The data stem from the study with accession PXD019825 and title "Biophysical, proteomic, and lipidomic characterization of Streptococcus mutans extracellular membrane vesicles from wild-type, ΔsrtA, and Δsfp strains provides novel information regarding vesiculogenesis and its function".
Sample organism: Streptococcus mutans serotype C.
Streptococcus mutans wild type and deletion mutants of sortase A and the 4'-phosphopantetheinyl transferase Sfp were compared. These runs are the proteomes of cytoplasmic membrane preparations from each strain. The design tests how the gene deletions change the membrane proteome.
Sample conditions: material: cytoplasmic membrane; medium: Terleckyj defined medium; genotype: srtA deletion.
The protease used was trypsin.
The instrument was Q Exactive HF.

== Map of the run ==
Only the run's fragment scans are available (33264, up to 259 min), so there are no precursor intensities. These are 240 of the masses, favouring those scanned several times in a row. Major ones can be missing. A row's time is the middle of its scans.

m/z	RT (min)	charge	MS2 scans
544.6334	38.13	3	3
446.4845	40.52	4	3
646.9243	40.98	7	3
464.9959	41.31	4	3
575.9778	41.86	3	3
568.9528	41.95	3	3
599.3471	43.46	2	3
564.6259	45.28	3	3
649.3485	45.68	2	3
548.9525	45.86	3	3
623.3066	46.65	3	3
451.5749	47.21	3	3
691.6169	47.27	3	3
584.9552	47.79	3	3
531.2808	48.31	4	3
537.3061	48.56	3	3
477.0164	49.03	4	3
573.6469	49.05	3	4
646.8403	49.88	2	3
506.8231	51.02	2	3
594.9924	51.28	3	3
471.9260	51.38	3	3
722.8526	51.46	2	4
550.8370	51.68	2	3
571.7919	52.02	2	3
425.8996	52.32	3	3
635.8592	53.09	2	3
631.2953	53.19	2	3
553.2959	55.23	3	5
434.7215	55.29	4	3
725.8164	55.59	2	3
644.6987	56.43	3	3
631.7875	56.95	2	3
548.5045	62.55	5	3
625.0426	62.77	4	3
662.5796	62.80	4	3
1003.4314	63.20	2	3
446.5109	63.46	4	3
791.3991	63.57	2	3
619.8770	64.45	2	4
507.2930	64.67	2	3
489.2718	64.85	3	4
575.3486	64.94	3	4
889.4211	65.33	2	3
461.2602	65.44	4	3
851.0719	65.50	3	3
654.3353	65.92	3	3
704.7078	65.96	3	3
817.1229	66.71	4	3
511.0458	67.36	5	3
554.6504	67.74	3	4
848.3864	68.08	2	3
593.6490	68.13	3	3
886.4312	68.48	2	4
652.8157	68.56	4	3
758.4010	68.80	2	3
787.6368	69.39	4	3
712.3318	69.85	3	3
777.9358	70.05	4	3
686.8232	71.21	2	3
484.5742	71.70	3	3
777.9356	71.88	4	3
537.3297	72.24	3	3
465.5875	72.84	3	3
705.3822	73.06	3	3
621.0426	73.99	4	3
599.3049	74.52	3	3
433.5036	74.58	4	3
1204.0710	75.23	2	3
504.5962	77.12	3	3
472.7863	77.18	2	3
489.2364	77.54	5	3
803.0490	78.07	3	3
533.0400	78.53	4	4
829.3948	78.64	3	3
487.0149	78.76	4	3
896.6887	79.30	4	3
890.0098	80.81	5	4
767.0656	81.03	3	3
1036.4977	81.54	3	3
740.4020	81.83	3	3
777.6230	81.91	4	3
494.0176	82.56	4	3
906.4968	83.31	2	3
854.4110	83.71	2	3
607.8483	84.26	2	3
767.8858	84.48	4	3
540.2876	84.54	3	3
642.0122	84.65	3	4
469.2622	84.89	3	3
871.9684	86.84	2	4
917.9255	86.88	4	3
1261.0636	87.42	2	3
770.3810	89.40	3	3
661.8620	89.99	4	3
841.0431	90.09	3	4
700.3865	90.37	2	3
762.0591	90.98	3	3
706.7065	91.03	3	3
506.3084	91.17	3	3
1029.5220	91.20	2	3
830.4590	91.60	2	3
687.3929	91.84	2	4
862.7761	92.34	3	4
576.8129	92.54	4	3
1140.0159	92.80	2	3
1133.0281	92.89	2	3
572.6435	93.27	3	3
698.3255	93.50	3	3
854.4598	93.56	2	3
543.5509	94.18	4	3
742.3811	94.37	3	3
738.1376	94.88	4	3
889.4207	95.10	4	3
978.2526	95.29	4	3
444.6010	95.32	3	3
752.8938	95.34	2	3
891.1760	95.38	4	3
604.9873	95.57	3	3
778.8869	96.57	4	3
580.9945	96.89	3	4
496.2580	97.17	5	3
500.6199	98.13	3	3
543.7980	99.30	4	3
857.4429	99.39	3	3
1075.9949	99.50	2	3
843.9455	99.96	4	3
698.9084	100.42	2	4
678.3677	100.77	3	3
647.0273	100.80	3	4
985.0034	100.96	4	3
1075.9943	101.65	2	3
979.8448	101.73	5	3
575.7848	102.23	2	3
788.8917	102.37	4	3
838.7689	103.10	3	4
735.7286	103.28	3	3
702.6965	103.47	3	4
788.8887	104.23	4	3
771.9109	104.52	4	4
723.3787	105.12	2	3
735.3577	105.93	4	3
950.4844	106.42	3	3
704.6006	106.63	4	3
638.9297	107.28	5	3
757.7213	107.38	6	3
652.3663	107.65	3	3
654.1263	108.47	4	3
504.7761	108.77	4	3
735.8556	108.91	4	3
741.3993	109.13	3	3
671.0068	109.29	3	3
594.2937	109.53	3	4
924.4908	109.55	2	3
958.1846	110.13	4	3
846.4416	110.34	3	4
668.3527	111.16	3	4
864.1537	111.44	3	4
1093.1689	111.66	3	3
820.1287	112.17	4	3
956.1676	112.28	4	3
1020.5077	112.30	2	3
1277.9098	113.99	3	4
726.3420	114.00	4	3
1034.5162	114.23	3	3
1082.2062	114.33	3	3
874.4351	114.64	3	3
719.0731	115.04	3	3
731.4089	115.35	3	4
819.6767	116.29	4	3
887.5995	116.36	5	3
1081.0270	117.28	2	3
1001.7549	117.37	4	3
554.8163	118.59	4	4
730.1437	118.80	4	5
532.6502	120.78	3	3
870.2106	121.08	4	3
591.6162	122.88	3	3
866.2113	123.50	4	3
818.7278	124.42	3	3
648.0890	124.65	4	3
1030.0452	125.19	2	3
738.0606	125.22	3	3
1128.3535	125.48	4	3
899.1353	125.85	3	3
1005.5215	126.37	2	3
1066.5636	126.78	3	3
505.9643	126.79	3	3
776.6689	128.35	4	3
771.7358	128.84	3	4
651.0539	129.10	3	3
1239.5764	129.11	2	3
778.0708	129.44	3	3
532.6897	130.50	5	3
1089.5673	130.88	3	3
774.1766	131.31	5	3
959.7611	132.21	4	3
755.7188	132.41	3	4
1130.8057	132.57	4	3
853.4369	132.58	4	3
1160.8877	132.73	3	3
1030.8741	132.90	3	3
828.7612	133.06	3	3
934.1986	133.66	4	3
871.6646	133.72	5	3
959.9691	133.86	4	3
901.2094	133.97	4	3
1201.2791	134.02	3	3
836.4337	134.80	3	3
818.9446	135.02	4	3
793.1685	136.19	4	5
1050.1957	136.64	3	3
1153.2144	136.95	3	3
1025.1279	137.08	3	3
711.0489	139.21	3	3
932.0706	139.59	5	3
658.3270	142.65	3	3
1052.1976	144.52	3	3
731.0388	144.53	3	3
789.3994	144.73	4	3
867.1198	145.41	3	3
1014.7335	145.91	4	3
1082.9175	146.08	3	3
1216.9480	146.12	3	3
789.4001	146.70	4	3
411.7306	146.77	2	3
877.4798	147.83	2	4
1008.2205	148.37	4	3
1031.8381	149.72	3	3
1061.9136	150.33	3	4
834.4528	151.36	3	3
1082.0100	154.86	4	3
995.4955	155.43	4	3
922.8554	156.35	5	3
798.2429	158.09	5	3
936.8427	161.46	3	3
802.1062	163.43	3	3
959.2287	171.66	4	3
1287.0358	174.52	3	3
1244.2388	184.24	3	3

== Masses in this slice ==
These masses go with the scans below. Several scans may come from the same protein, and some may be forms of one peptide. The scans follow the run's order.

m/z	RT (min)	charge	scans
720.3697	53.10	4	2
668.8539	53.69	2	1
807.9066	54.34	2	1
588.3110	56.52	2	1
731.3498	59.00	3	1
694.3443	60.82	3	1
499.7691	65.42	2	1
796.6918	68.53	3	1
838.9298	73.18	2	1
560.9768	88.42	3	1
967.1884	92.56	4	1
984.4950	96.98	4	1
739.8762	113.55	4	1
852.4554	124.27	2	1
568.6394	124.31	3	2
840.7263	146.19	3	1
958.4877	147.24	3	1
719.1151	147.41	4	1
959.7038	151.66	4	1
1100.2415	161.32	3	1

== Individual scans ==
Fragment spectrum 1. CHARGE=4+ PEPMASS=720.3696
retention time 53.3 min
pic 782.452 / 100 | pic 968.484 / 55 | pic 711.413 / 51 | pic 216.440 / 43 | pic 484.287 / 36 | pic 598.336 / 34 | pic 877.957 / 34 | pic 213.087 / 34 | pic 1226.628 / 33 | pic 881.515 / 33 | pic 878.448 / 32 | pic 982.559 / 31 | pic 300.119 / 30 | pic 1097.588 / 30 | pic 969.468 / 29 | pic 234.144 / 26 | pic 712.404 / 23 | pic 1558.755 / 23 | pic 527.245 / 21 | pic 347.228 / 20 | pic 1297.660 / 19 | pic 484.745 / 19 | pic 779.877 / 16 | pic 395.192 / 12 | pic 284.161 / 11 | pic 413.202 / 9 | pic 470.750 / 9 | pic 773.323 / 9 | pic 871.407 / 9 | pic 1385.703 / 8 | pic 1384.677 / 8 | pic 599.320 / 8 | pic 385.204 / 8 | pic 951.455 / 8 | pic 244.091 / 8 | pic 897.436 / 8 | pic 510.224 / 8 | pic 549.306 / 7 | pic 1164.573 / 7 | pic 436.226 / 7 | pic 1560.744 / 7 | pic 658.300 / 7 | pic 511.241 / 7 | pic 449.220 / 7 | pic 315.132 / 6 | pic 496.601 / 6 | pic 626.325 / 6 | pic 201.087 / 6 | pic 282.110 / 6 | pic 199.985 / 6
Assigned peaks:
ion	m/z
y2 +SK	234.144
y3 +L	347.228
y4 +H	484.287
y5 +N	598.336
y6 +L	711.413
y7 +A	782.452
y8 +V	881.515
y9 +T	982.559
y10 +D	1097.588
y10++	549.306
y11 +E	1226.628
y12 +A	1297.660
y15 +SSS	1558.755
y15++	779.877
y17++ +PV	877.957
internal-AE	201.087
internal-PD	213.087
internal-PDS-H2O	282.110
internal-PVS	284.161
internal-PDS	300.119
internal-PDSI	413.202
internal-ALNH	436.226
internal-PDSIN	527.245
Candidate: GVPDSINKQNAPVSSSAEDTVALNHLSK, 0.90
Source protein: a variant or close relative of RNA-binding protein KhpB (khpB, A0AAX1K0E5)

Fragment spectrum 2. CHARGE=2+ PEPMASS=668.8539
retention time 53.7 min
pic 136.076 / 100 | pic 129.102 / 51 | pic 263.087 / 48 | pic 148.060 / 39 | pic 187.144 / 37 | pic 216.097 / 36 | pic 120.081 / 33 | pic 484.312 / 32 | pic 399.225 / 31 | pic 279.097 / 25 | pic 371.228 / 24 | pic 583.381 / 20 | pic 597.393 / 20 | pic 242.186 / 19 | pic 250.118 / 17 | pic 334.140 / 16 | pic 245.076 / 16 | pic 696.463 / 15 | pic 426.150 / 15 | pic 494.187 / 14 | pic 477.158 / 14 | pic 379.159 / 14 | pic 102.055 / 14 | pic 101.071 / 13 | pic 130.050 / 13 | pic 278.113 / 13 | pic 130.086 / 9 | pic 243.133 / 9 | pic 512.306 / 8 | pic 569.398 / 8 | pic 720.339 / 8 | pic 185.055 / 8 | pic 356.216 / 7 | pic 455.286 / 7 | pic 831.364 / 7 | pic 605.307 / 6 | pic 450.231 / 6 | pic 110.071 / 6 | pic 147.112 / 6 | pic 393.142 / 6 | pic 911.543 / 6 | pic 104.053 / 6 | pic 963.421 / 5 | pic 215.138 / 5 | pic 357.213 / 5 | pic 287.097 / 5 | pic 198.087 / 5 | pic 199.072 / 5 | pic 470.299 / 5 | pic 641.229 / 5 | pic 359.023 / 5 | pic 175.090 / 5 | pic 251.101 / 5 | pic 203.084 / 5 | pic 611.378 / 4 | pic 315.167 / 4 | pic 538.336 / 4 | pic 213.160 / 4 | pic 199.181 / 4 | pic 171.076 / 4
Assigned peaks:
ion	m/z
y1 +E	148.060
y2 +D	263.087
y3 +Y	426.150
b2 +IK	242.186
b3 +E	371.228
b4 +I	484.312
b5 +I	597.393
b6 +V	696.463
y1-H2O	130.050
y2-H2O	245.076
a5	569.398
internal-VTN	315.167
internal-EII	356.216
internal-TNY	379.159
internal-NYD	393.142
internal-EIIV	455.286
internal-TNYD	494.187
imm E	102.055
imm Y	136.076
Candidate: IKEIIVTNYDE, 0.99
Source protein: Site-specific DNA-methyltransferase (adenine-specific) (dam, Q8DVI4)

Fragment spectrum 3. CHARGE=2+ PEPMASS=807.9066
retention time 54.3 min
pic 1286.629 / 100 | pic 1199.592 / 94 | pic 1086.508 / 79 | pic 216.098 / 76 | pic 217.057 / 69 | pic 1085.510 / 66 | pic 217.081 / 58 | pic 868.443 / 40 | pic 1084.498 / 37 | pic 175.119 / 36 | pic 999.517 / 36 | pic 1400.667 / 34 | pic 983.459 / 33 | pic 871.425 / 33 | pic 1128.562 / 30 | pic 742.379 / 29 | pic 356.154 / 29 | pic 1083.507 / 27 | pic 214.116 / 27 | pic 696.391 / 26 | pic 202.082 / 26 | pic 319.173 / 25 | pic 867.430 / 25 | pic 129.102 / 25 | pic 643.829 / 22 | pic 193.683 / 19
Assigned peaks:
ion	m/z
y1 +R	175.119
y6	742.379
y7 +E	871.425
y8 +K	999.517
y9 +E	1128.562
y10 +A	1199.592
y11 +S	1286.629
y11++	643.829
b3 +SGA	216.098
Candidate: SGALSAEKEFYSAVR, 0.99
Source protein: Glutathione biosynthesis bifunctional protein GshAB (gshAB, Q8DW15)

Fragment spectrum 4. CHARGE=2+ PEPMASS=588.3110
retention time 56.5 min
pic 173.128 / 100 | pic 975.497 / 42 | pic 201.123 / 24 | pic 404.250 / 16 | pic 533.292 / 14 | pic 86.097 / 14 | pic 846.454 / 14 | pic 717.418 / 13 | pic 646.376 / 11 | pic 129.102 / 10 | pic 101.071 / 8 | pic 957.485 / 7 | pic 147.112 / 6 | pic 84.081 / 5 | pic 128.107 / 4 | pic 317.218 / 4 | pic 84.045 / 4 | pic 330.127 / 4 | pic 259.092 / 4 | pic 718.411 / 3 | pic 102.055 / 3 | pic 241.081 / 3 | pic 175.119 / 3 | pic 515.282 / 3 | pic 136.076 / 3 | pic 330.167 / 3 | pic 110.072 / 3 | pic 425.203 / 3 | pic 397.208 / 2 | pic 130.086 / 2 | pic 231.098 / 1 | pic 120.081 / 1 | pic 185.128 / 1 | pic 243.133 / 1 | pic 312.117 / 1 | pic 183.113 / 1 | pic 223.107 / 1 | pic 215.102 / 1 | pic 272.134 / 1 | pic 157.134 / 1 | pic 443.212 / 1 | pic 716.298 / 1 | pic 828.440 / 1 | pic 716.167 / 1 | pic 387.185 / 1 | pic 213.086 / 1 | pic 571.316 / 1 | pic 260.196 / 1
Assigned peaks:
ion	m/z
y1 +K	147.112
y2 +L	260.196
y3 +G	317.218
y4 +S	404.250
y5 +E	533.292
y6 +I	646.376
y7 +A	717.418
y8 +E	846.454
y9 +E	975.497
b2 +TV	201.123
b3 +E	330.167
y1-H2O	129.102
y1-NH3	130.086
y5-H2O	515.282
y8-H2O	828.440
y9-H2O	957.485
b2-H2O	183.113
a2	173.128
internal-AI-CO	157.134
internal-AI	185.128
internal-EE-CO	231.098
internal-EE-H2O	241.081
internal-IE	243.133
internal-EE	259.092
internal-EEA-H2O	312.117
internal-EEA	330.127
internal-IESG	387.185
internal-EEAI	443.212
imm E-H2O	84.045
imm K-NH3	84.081
imm L/I	86.097
imm E	102.055
Candidate: TVEEAIESGLK, 0.99
Source protein: RNA-binding protein KhpB (khpB, A0AAX1K0E5)

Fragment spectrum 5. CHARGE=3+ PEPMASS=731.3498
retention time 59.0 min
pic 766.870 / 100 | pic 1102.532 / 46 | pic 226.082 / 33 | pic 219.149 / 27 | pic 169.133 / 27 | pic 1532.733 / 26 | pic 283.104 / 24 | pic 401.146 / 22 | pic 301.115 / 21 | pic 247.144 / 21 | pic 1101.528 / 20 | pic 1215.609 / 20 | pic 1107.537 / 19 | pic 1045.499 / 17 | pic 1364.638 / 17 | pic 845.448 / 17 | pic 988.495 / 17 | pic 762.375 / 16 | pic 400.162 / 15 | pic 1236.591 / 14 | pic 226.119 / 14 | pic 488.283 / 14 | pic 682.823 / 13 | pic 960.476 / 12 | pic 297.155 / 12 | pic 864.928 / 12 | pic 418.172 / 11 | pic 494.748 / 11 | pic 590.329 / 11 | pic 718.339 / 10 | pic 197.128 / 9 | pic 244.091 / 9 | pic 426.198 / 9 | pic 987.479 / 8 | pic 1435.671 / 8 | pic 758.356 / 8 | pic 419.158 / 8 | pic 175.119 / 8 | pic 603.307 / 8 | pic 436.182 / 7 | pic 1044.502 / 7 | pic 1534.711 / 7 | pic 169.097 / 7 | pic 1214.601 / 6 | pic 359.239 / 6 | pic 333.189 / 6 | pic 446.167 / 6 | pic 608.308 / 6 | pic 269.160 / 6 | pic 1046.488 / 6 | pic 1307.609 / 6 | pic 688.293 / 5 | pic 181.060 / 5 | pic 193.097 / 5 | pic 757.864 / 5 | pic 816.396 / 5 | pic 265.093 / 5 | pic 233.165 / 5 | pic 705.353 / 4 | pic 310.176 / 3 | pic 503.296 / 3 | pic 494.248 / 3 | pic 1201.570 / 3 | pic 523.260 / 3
Assigned peaks:
ion	m/z
y1 +R	175.119
y3 +AL	359.239
y4 +E	488.283
y5 +D	603.307
y7 +NK	845.448
y8 +D	960.476
y9 +F	1107.537
y10 +E	1236.591
y11 +A	1307.609
y12 +G	1364.638
y12++	682.823
y13 +A	1435.671
y13++	718.339
y14 +P	1532.733
y14++	766.870
y15++ +V	816.396
y16++ +P	864.928
b2 +EN	244.091
b3 +G	301.115
y14-H2O++	757.864
y14-NH3++	758.356
b2-H2O	226.082
b3-H2O	283.104
b4-H2O	446.167
internal-PA	169.097
internal-PV-CO	169.133
internal-PV	197.128
internal-PAG	226.119
internal-PAGA	297.155
internal-PAGAE	426.198
Candidate: ENGYPVPAGAEFDNKDEALR, 0.99
Source protein: Glutathione biosynthesis bifunctional protein GshAB (gshAB, Q8DW15)
Another precursor seems to contribute: FVIGGPQGDSGLTGR [z=2] - b2 247.144, y3 333.189, y5 503.296, y7 705.353, y8 762.375, y10 987.479, y11 1044.502, y12 1101.528, y13 1214.601

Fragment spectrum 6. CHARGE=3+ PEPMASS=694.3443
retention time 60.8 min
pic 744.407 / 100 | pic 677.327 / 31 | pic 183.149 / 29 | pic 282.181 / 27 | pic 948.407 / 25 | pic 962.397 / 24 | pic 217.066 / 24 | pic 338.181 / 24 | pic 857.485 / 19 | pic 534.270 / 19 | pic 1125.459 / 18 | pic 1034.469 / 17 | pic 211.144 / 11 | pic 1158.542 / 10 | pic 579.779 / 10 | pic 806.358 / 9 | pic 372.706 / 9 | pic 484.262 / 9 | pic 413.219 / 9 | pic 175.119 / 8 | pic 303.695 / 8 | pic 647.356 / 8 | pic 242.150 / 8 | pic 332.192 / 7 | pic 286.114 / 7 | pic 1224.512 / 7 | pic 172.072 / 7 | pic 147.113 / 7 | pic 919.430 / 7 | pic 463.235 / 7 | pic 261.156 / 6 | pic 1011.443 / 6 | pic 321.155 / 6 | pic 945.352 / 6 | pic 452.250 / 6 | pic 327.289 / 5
Assigned peaks:
ion	m/z
y1 +K	147.113
y2 +N	261.156
y3 +A	332.192
y4 +M	463.235
y5 +A	534.270
y6 +L	647.356
y7 +P	744.407
y7++	372.706
y8 +I	857.485
b2 +NG	172.072
b3 +N	286.114
b9	962.397
b10 +Y	1125.459
internal-IP-CO	183.149
internal-IP	211.144
internal-PLA	282.181
internal-PLAM	413.219
internal-PLAMA	484.262
Candidate: NGNMTSKDNYVIPLAMANK, 0.99
Source protein: Glutathione biosynthesis bifunctional protein GshAB (gshAB, Q8DW15)

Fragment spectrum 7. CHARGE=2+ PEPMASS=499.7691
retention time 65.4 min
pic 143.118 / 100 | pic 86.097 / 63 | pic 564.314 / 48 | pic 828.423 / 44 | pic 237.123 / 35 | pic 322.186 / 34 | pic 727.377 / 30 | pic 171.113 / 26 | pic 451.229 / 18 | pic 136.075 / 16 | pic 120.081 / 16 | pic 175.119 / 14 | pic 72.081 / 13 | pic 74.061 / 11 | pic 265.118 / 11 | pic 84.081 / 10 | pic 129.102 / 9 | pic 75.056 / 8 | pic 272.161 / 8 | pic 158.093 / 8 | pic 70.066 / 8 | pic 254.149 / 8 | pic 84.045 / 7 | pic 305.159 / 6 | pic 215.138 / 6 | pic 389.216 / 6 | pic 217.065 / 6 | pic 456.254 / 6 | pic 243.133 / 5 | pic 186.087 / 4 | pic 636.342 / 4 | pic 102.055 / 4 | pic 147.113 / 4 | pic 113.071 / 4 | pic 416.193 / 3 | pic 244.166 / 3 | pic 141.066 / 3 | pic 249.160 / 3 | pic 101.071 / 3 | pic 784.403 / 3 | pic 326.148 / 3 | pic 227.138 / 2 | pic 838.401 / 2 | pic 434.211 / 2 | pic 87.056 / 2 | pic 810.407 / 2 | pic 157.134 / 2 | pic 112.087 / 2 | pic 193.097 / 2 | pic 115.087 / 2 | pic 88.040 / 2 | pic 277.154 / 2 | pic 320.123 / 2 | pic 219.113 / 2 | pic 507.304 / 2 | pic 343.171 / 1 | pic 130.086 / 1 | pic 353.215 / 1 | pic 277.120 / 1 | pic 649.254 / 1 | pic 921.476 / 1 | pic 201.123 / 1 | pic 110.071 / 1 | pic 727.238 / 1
Assigned peaks:
ion	m/z
y1 +R	175.119
y2 +F	322.186
y3 +E	451.229
y4 +L	564.314
y5 +Y	727.377
y6 +T	828.423
b2 +GI	171.113
b3 +T	272.161
y1-NH3	158.093
y2-NH3	305.159
y6-H2O	810.407
b3-H2O	254.149
a2	143.118
a3	244.166
internal-IT	215.138
internal-TY-CO	237.123
internal-LE	243.133
internal-YL-CO	249.160
internal-TY	265.118
internal-EF	277.120
internal-YL	277.154
imm T	74.061
imm E-H2O	84.045
imm L/I	86.097
imm E	102.055
imm R-NH3	112.087
imm F	120.081
imm Y	136.075
Candidate: GITYLEFR, 0.99
Source protein: Glutathione biosynthesis bifunctional protein GshAB (gshAB, Q8DW15)

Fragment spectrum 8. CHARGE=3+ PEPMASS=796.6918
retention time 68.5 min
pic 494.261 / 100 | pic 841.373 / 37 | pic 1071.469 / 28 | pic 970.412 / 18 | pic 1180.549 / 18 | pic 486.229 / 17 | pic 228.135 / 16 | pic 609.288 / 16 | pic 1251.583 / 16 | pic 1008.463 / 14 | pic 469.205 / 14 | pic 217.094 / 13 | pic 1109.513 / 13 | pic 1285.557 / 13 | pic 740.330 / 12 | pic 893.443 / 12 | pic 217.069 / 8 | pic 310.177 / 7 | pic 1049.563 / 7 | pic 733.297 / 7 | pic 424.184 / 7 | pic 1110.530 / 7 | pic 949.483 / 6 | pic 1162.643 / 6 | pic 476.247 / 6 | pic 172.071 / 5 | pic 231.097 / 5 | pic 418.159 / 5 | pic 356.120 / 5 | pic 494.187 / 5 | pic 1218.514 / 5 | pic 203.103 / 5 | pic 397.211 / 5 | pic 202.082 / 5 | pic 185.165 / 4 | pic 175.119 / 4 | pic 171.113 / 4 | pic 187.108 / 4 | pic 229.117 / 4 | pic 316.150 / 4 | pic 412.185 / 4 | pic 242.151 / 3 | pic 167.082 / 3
Assigned peaks:
ion	m/z
y2 +YK	310.177
y3 +S	397.211
y4 +P	494.261
y5 +D	609.288
y6 +M	740.330
y7 +T	841.373
y8 +E	970.412
y9 +T	1071.469
y11 +DV	1285.557
y19++	1008.463
b2 +GN	172.071
b5 +SNI	486.229
b13	1218.514
y4-H2O	476.247
y7-H2O++	412.185
b4-NH3	356.120
b5-NH3	469.205
internal-NS	202.082
internal-TE-CO	203.103
internal-NI	228.135
internal-ID	229.117
internal-TE	231.097
internal-DSI	316.150
Candidate: GNSNISTGGDSIDVTETMDPSYK, 0.99
Source protein: Glutathione biosynthesis bifunctional protein GshAB (gshAB, Q8DW15)

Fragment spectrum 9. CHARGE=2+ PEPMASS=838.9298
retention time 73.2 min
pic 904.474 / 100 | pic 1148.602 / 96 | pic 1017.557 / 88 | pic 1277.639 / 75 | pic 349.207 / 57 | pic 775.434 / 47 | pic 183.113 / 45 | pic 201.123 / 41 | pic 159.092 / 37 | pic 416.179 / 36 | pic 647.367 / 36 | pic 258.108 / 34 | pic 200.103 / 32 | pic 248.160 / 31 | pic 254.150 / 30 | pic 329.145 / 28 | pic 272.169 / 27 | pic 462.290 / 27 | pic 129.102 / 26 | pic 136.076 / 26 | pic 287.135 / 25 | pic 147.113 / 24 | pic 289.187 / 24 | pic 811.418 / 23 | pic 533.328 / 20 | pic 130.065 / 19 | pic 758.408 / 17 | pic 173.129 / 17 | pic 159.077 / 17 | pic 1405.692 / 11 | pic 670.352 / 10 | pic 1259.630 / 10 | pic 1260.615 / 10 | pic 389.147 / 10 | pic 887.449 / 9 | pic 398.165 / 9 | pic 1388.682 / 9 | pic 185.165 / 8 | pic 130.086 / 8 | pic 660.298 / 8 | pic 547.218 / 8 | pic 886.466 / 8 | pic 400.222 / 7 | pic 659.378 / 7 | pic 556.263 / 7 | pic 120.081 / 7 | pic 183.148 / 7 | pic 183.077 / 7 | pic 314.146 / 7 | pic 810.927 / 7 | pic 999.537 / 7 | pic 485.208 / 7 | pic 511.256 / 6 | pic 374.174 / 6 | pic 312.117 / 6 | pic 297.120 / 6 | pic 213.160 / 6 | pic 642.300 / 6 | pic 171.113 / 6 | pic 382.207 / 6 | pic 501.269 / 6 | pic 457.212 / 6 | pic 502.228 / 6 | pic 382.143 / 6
Assigned peaks:
ion	m/z
y1 +K	147.113
y2 +T	248.160
y3 +T	349.207
y4 +L	462.290
y5 +A	533.328
y6 +N	647.367
y7 +Q	775.434
y8 +E	904.474
y9 +L	1017.557
y10 +M	1148.602
y11 +E	1277.639
y12 +Q	1405.692
b2 +IS	201.123
b4 +AQ	400.222
b6 +EM	660.298
y1-H2O	129.102
y1-NH3	130.086
y7-NH3	758.408
y8-H2O	886.466
y8-NH3	887.449
y9-H2O	999.537
y11-H2O	1259.630
y11-NH3	1260.615
y12-NH3	1388.682
b2-H2O	183.113
b3-H2O	254.150
b4-H2O	382.207
b5-H2O	511.256
b6-H2O	642.300
a2	173.129
internal-SA	159.077
internal-AQ	200.103
internal-QE	258.108
internal-SAQ	287.135
internal-QNA	314.146
internal-AQE	329.145
internal-EML	374.174
internal-QEM	389.147
internal-SAQE	416.179
Candidate: ISAQEMLEQNALTTK, 0.99
Source protein: RNA-binding protein KhpB (khpB, A0AAX1K0E5)

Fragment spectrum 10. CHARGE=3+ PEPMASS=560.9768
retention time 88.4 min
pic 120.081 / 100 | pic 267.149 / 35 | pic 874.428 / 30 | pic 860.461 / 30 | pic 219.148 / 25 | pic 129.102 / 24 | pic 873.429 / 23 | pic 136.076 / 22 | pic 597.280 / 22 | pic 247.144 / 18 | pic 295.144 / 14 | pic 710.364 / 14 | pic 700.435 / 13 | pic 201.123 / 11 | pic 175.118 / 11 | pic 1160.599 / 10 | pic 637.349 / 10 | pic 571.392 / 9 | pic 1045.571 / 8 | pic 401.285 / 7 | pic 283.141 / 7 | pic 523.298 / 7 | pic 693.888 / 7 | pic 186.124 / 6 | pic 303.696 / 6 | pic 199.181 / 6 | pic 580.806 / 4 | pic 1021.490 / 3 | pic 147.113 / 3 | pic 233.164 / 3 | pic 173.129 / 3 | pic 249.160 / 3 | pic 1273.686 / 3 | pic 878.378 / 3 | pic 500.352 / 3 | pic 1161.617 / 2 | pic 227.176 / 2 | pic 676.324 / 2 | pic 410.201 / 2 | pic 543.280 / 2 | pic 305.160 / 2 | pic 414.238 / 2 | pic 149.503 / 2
Assigned peaks:
ion	m/z
y1 +R	175.118
y3 +LL	401.285
y4 +V	500.352
y5 +A	571.392
y6 +E	700.435
y7 +C[Carbamidomethyl]	860.461
y9 +GK	1045.571
y9++	523.298
y10 +D	1160.599
y10++	580.806
y11 +L	1273.686
y11++	637.349
y12++ +I	693.888
b2 +FF	295.144
a2	267.149
internal-GK	186.124
internal-IL-CO	199.181
internal-IL	227.176
imm F	120.081
Candidate: FFILDGKC[Carbamidomethyl]EAVLLR, 0.99
Source protein: Glutathione biosynthesis bifunctional protein GshAB (gshAB, Q8DW15)

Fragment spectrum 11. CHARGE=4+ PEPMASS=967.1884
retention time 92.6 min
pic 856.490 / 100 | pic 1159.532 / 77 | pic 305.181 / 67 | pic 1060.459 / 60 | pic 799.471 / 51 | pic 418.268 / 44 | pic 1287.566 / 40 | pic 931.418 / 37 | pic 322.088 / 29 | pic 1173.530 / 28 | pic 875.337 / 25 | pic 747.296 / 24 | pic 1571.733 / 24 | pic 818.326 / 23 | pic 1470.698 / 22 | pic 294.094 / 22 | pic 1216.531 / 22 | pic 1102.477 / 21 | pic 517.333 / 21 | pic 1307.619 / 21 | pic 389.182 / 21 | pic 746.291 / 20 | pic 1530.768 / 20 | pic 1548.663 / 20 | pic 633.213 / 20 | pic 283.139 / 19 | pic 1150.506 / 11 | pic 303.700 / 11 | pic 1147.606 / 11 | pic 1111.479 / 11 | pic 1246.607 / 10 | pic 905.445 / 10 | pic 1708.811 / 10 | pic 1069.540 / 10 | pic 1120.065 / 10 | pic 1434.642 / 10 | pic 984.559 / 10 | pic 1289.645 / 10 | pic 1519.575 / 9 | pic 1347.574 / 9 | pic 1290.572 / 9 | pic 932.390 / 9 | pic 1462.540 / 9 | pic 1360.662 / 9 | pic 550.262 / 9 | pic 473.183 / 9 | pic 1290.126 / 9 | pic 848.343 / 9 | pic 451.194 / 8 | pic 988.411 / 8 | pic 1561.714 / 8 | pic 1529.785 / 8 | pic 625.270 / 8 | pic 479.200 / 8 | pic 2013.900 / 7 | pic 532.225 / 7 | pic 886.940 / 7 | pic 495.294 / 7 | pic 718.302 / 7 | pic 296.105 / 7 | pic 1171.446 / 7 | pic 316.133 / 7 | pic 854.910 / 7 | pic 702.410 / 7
Assigned peaks:
ion	m/z
y3 +TGK	305.181
y4 +I	418.268
y5 +V	517.333
y7 +GQ	702.410
y8 +P	799.471
y9 +G	856.490
y10 +Q	984.559
y11 +Y	1147.606
y12 +C[Carbamidomethyl]	1307.619
y13 +Y	1470.698
y14 +T	1571.733
y15 +H	1708.811
y15++	854.910
y20++	1159.532
y21++ +N	1216.531
b7	818.326
b8 +I	931.418
b9 +E	1060.459
b10 +L	1173.530
b11 +N	1287.566
b12 +F	1434.642
b13 +N	1548.663
y12-H2O	1289.645
y19-NH3++	1102.477
y20-H2O++	1150.506
internal-QGP	283.139
internal-PSM	316.133
internal-PNC[Carbamidomethyl]T	473.183
internal-PGQVI	495.294
internal-PNC[Carbamidomethyl]TC[Carbamidomethyl]	633.213
internal-PNC[Carbamidomethyl]TC[Carbamidomethyl]I	746.291
internal-PSMYMH	747.296
Candidate: GKPNC[Carbamidomethyl]TC[Carbamidomethyl]IELNFNPSMYMHTYC[Carbamidomethyl]YQGPGQVITGK, 0.99
Source protein: Glutathione biosynthesis bifunctional protein GshAB (gshAB, Q8DW15)

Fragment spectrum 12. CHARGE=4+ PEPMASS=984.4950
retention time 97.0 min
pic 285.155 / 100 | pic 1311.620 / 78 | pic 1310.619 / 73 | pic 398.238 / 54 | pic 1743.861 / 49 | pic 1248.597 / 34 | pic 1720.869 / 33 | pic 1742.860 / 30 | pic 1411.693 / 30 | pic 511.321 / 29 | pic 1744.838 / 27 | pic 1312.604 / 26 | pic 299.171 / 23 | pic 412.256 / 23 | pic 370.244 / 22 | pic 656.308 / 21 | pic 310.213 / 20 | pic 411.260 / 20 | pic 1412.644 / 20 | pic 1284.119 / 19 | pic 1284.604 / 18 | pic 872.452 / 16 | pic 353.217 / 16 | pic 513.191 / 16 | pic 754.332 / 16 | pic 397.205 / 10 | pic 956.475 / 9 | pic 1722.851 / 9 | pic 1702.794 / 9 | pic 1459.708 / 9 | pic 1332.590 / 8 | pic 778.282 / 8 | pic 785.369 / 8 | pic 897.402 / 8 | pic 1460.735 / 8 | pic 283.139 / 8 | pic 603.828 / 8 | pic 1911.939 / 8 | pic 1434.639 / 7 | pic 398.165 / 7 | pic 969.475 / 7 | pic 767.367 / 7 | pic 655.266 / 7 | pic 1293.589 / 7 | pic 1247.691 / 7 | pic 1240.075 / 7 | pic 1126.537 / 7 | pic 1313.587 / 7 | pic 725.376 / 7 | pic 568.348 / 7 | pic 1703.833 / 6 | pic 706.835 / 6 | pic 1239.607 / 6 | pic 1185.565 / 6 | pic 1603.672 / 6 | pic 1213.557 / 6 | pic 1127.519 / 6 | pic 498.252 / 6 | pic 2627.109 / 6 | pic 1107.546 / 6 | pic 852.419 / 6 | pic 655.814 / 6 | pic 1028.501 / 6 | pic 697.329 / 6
Assigned peaks: none made
Candidate: no confident match

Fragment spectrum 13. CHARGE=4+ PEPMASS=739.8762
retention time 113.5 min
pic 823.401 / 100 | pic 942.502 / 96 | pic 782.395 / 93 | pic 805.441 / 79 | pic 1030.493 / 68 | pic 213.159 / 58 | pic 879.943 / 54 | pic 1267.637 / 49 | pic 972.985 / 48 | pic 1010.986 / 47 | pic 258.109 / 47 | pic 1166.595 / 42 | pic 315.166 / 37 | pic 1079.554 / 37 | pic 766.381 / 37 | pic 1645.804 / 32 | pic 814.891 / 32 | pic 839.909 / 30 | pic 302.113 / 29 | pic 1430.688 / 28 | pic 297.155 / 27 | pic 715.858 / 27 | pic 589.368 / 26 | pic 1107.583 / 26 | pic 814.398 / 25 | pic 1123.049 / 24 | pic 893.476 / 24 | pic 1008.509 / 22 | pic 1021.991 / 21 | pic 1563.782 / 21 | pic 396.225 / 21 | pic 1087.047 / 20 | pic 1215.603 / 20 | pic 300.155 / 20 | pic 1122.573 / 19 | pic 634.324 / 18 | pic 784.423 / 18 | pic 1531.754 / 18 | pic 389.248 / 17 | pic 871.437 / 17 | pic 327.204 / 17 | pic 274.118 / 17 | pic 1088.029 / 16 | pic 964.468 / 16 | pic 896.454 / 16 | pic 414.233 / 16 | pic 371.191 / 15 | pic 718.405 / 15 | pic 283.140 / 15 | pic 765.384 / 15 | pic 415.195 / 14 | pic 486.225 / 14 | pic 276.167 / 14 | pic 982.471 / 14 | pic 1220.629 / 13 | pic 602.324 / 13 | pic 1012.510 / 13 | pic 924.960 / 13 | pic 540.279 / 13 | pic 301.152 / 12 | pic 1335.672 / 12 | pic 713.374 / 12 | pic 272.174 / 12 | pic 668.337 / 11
Assigned peaks:
ion	m/z
y2 +TR	276.167
y3 +I	389.248
y5 +SI	589.368
y6 +E	718.405
y7 +S	805.441
y8 +H	942.502
y9 +H	1079.554
y9++	540.279
y10 +S	1166.595
y11 +T	1267.637
y11++	634.324
y12 +Y	1430.688
y12++	715.858
y13 +T	1531.754
y13++	766.381
y14 +N	1645.804
y14++	823.401
y15++ +I	879.943
y16++ +W	972.985
y17++ +D	1030.493
y18++ +I	1087.047
y19++ +A	1122.573
y21++ +GE	1215.603
b2 +IV	213.159
b3 +N	327.204
b4 +S	414.233
b7 +LGE	713.374
b8 +A	784.423
y14-H2O++	814.398
y14-NH3++	814.891
y15-NH3++	871.437
y16-NH3++	964.468
y17-NH3++	1021.991
b4-H2O	396.225
internal-GEA	258.109
internal-DW-CO	274.118
internal-VNS-H2O	283.140
internal-NSL-H2O	297.155
internal-LGE	300.155
internal-VNS	301.152
internal-DW	302.113
internal-NSL	315.166
internal-LGEA	371.191
internal-IDW	415.195
Candidate: IVNSLGEAIDWINTYTSHHSESIITR, 0.99
Source protein: Gamma-glutamyl phosphate reductase (proA, Q8DVM9)

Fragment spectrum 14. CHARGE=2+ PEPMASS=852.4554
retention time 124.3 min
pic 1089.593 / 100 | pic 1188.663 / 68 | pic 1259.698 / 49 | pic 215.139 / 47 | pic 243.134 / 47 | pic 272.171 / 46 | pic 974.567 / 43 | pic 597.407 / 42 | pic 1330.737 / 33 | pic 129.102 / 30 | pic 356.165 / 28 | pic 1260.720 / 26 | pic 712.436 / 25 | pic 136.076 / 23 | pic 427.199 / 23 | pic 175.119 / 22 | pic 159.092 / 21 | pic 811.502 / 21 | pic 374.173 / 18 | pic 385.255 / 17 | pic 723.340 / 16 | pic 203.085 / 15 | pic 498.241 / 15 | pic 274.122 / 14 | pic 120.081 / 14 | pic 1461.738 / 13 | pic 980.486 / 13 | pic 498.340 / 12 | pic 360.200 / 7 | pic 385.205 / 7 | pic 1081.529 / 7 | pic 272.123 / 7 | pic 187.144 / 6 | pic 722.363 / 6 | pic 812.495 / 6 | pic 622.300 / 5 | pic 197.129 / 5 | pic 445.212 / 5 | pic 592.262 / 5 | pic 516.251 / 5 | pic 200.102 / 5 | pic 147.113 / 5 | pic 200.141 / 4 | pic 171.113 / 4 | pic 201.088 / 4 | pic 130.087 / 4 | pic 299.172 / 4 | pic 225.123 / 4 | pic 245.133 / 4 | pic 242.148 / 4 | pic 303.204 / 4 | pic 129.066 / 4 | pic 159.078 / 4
Assigned peaks:
ion	m/z
y1 +R	175.119
y2 +P	272.171
y3 +I	385.255
y4 +L	498.340
y5 +V	597.407
y6 +D	712.436
y7 +V	811.502
y8 +Y	974.567
y9 +D	1089.593
y10 +V	1188.663
y11 +A	1259.698
y12 +A	1330.737
b2 +EL	243.134
b3 +M	374.173
b4 +A	445.212
b5 +A	516.251
b2-H2O	225.123
b3-H2O	356.165
b4-H2O	427.199
b5-H2O	498.241
a2	215.139
internal-AV	171.113
internal-MA	203.085
internal-AAV	242.148
internal-LM	245.133
internal-MAA	274.122
imm Y	136.076
Candidate: ELMAAVDYVDVLIPR, 0.99
Source protein: Gamma-glutamyl phosphate reductase (proA, Q8DVM9)

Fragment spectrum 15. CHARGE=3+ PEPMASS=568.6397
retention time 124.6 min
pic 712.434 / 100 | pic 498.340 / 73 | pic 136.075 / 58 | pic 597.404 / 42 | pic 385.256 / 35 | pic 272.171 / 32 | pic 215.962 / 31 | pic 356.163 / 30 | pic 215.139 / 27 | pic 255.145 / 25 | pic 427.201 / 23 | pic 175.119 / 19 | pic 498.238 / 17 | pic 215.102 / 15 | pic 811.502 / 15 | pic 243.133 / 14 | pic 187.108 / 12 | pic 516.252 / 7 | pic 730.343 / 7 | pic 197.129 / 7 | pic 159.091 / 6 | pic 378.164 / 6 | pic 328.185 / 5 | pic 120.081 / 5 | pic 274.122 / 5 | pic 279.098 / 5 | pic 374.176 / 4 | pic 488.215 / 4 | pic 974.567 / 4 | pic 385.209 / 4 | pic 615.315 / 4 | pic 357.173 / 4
The same neutral mass as scan 14, at another charge and at about the same time. Recurring here: that scan's y1, y2, y3, y4, y5, y6, y7 and y8.
Assigned peaks:
ion	m/z
y1 +R	175.119
y2 +P	272.171
y3 +I	385.256
y4 +L	498.340
y5 +V	597.404
y6 +D	712.434
y7 +V	811.502
y8 +Y	974.567
b2 +EL	243.133
b3 +M	374.176
b5 +AA	516.252
b6 +V	615.315
b7 +D	730.343
y2-NH3	255.145
b3-H2O	356.163
b4-H2O	427.201
b5-H2O	498.238
a2	215.139
internal-VD-CO	187.108
internal-VD	215.102
internal-MAA	274.122
internal-DY	279.098
internal-DVL	328.185
internal-VDY	378.164
imm Y	136.075
Candidate: ELMAAVDYVDVLIPR, 0.99
Source protein: Gamma-glutamyl phosphate reductase (proA, Q8DVM9)

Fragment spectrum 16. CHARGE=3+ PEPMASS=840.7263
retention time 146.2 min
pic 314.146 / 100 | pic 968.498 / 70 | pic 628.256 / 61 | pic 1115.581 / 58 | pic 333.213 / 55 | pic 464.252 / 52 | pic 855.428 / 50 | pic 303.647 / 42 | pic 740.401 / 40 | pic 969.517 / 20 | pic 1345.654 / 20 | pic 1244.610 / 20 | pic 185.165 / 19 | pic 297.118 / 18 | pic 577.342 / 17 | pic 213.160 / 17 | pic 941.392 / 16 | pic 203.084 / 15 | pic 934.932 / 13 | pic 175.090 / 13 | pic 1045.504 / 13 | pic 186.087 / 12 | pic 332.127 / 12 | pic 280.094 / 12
Assigned peaks:
ion	m/z
y3 +SVK	333.213
y4 +M	464.252
y5 +I	577.342
y6 +Y	740.401
y7 +D	855.428
y8 +L	968.498
y9 +F	1115.581
y10 +E	1244.610
y11 +T	1345.654
b2 +NA	186.087
b3 +Q	314.146
b9	941.392
b3-NH3	297.118
internal-PASQED	628.256
Candidate: NAQPASQEDYATEFLDYIMSVK, 0.99
Source protein: a variant or close relative of Gamma-glutamyl phosphate reductase (proA, Q8DVM9)

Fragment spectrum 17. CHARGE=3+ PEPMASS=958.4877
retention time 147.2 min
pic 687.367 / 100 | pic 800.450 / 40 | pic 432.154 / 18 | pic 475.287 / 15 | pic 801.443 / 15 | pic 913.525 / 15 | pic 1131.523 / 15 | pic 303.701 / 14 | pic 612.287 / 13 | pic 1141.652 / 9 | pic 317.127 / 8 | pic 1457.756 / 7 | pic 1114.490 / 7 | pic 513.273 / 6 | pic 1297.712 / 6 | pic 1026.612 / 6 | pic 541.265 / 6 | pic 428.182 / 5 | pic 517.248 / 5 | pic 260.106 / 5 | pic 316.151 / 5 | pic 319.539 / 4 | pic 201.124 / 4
Assigned peaks:
ion	m/z
y4	475.287
y6 +PD	687.367
y7 +I	800.450
y8 +I	913.525
y9 +L	1026.612
y10 +D	1141.652
y12 +GV	1297.712
y13 +C[Carbamidomethyl]	1457.756
b12	1131.523
b6-NH3	612.287
b12-NH3	1114.490
internal-VC[Carbamidomethyl]	260.106
internal-ANM	317.127
internal-C[Carbamidomethyl]GVD	432.154
Candidate: QLAANMATAMGAWVC[Carbamidomethyl]GVDLIIPDTNLK, 0.90
Source protein: Glutathione biosynthesis bifunctional protein GshAB (gshAB, Q8DW15)

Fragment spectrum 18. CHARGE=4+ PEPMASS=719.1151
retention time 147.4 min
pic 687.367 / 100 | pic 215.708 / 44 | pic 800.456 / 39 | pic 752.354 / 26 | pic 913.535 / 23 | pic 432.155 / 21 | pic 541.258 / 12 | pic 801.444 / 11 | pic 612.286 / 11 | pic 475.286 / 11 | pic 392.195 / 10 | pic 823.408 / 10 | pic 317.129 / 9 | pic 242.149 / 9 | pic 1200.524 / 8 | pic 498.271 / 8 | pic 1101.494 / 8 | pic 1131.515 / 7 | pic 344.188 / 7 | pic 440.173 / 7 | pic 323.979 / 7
The same neutral mass as scan 17, in a different charge state and at about the same time. Recurring here: scan 17's b12, y4, y6, y7 and y8.
Assigned peaks:
ion	m/z
y4	475.286
y6 +PD	687.367
y6++	344.188
y7 +I	800.456
y8 +I	913.535
b2 +QL	242.149
b5 +AAN	498.271
b12	1131.515
b6-NH3	612.286
internal-ANM	317.129
internal-C[Carbamidomethyl]GVD	432.155
internal-PDTNL	541.258
Candidate: QLAANMATAMGAWVC[Carbamidomethyl]GVDLIIPDTNLK, 0.90
Source protein: Glutathione biosynthesis bifunctional protein GshAB (gshAB, Q8DW15)

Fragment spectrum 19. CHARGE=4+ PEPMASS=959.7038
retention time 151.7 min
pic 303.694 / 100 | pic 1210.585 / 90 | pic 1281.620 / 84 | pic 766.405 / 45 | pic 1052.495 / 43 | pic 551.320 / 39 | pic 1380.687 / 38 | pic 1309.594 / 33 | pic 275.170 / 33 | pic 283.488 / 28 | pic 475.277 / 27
Assigned peaks:
ion	m/z
y2 +QK	275.170
y4 +YI	551.320
y6 +SQ	766.405
y10	1210.585
y11 +A	1281.620
y12 +V	1380.687
b9	1052.495
b12 +ADA	1309.594
Candidate: GKQTFEDFVADAFDEVDNGADIAVASEEVSQYIQK, 0.60; other, 0.40
Source protein: RNA-binding protein KhpB (khpB, A0AAX1K0E5), if the peptide is right

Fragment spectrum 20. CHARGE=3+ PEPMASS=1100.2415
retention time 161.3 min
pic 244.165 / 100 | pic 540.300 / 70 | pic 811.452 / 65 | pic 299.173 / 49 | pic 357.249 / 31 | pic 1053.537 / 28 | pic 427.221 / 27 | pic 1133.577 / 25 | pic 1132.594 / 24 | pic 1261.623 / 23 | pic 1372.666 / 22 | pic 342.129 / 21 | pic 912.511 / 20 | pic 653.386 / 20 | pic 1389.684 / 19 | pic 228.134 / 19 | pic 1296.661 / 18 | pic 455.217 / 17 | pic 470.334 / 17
Assigned peaks:
ion	m/z
y2 +PK	244.165
y3 +L	357.249
y4 +I	470.334
y7 +PED	811.452
y8 +T	912.511
y10 +GY	1132.594
y11 +E	1261.623
y12 +Q	1389.684
b4	427.221
b5 +L	540.300
b6 +I	653.386
b10	1053.537
y12-NH3	1372.666
internal-PED	342.129
Candidate: SPLELIDLGDIELLM[Oxidation]LQQEGYTPEDILPK, 0.90
Source protein: a variant or close relative of Glutathione biosynthesis bifunctional protein GshAB (gshAB, Q8DW15)

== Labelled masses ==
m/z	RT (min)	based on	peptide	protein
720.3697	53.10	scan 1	GVPDSINKQNAPVSSSAEDTVALNHLSK	a variant or close relative of khpB
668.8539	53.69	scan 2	IKEIIVTNYDE	dam
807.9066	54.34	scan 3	SGALSAEKEFYSAVR	gshAB
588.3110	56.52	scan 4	TVEEAIESGLK	khpB
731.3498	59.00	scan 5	ENGYPVPAGAEFDNKDEALR	gshAB
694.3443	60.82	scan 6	NGNMTSKDNYVIPLAMANK	gshAB
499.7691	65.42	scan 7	GITYLEFR	gshAB
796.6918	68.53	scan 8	GNSNISTGGDSIDVTETMDPSYK	gshAB
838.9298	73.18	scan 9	ISAQEMLEQNALTTK	khpB
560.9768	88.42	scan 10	FFILDGKC[Carbamidomethyl]EAVLLR	gshAB
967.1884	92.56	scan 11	GKPNC[Carbamidomethyl]TC[Carbamidomethyl]IELNFNPSMYMHTYC[Carbamidomethyl]YQGPGQVITGK	gshAB
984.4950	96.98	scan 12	unlabelled	-
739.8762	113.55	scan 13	IVNSLGEAIDWINTYTSHHSESIITR	proA
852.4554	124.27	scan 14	ELMAAVDYVDVLIPR	proA
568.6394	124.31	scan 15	ELMAAVDYVDVLIPR	proA
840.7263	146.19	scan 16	NAQPASQEDYATEFLDYIMSVK	a variant or close relative of proA
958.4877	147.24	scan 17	QLAANMATAMGAWVC[Carbamidomethyl]GVDLIIPDTNLK	gshAB
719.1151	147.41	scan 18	QLAANMATAMGAWVC[Carbamidomethyl]GVDLIIPDTNLK	gshAB
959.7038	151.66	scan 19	GKQTFEDFVADAFDEVDNGADIAVASEEVSQYIQK (uncertain)	khpB, if the peptide is right
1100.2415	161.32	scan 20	SPLELIDLGDIELLM[Oxidation]LQQEGYTPEDILPK	a variant or close relative of gshAB

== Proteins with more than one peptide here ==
- Scans 1, 4 and 9: 3 peptides of RNA-binding protein KhpB (khpB, A0AAX1K0E5) or of its close relatives. Scan 19 may belong here too.
- Scans 3, 5, 6, 7, 8, 10, 11, 17, 18 and 20: 9 peptides of Glutathione biosynthesis bifunctional protein GshAB (gshAB, Q8DW15) or of its close relatives.
- Scans 13, 14, 15 and 16: 3 peptides of Gamma-glutamyl phosphate reductase (proA, Q8DVM9) or of its close relatives.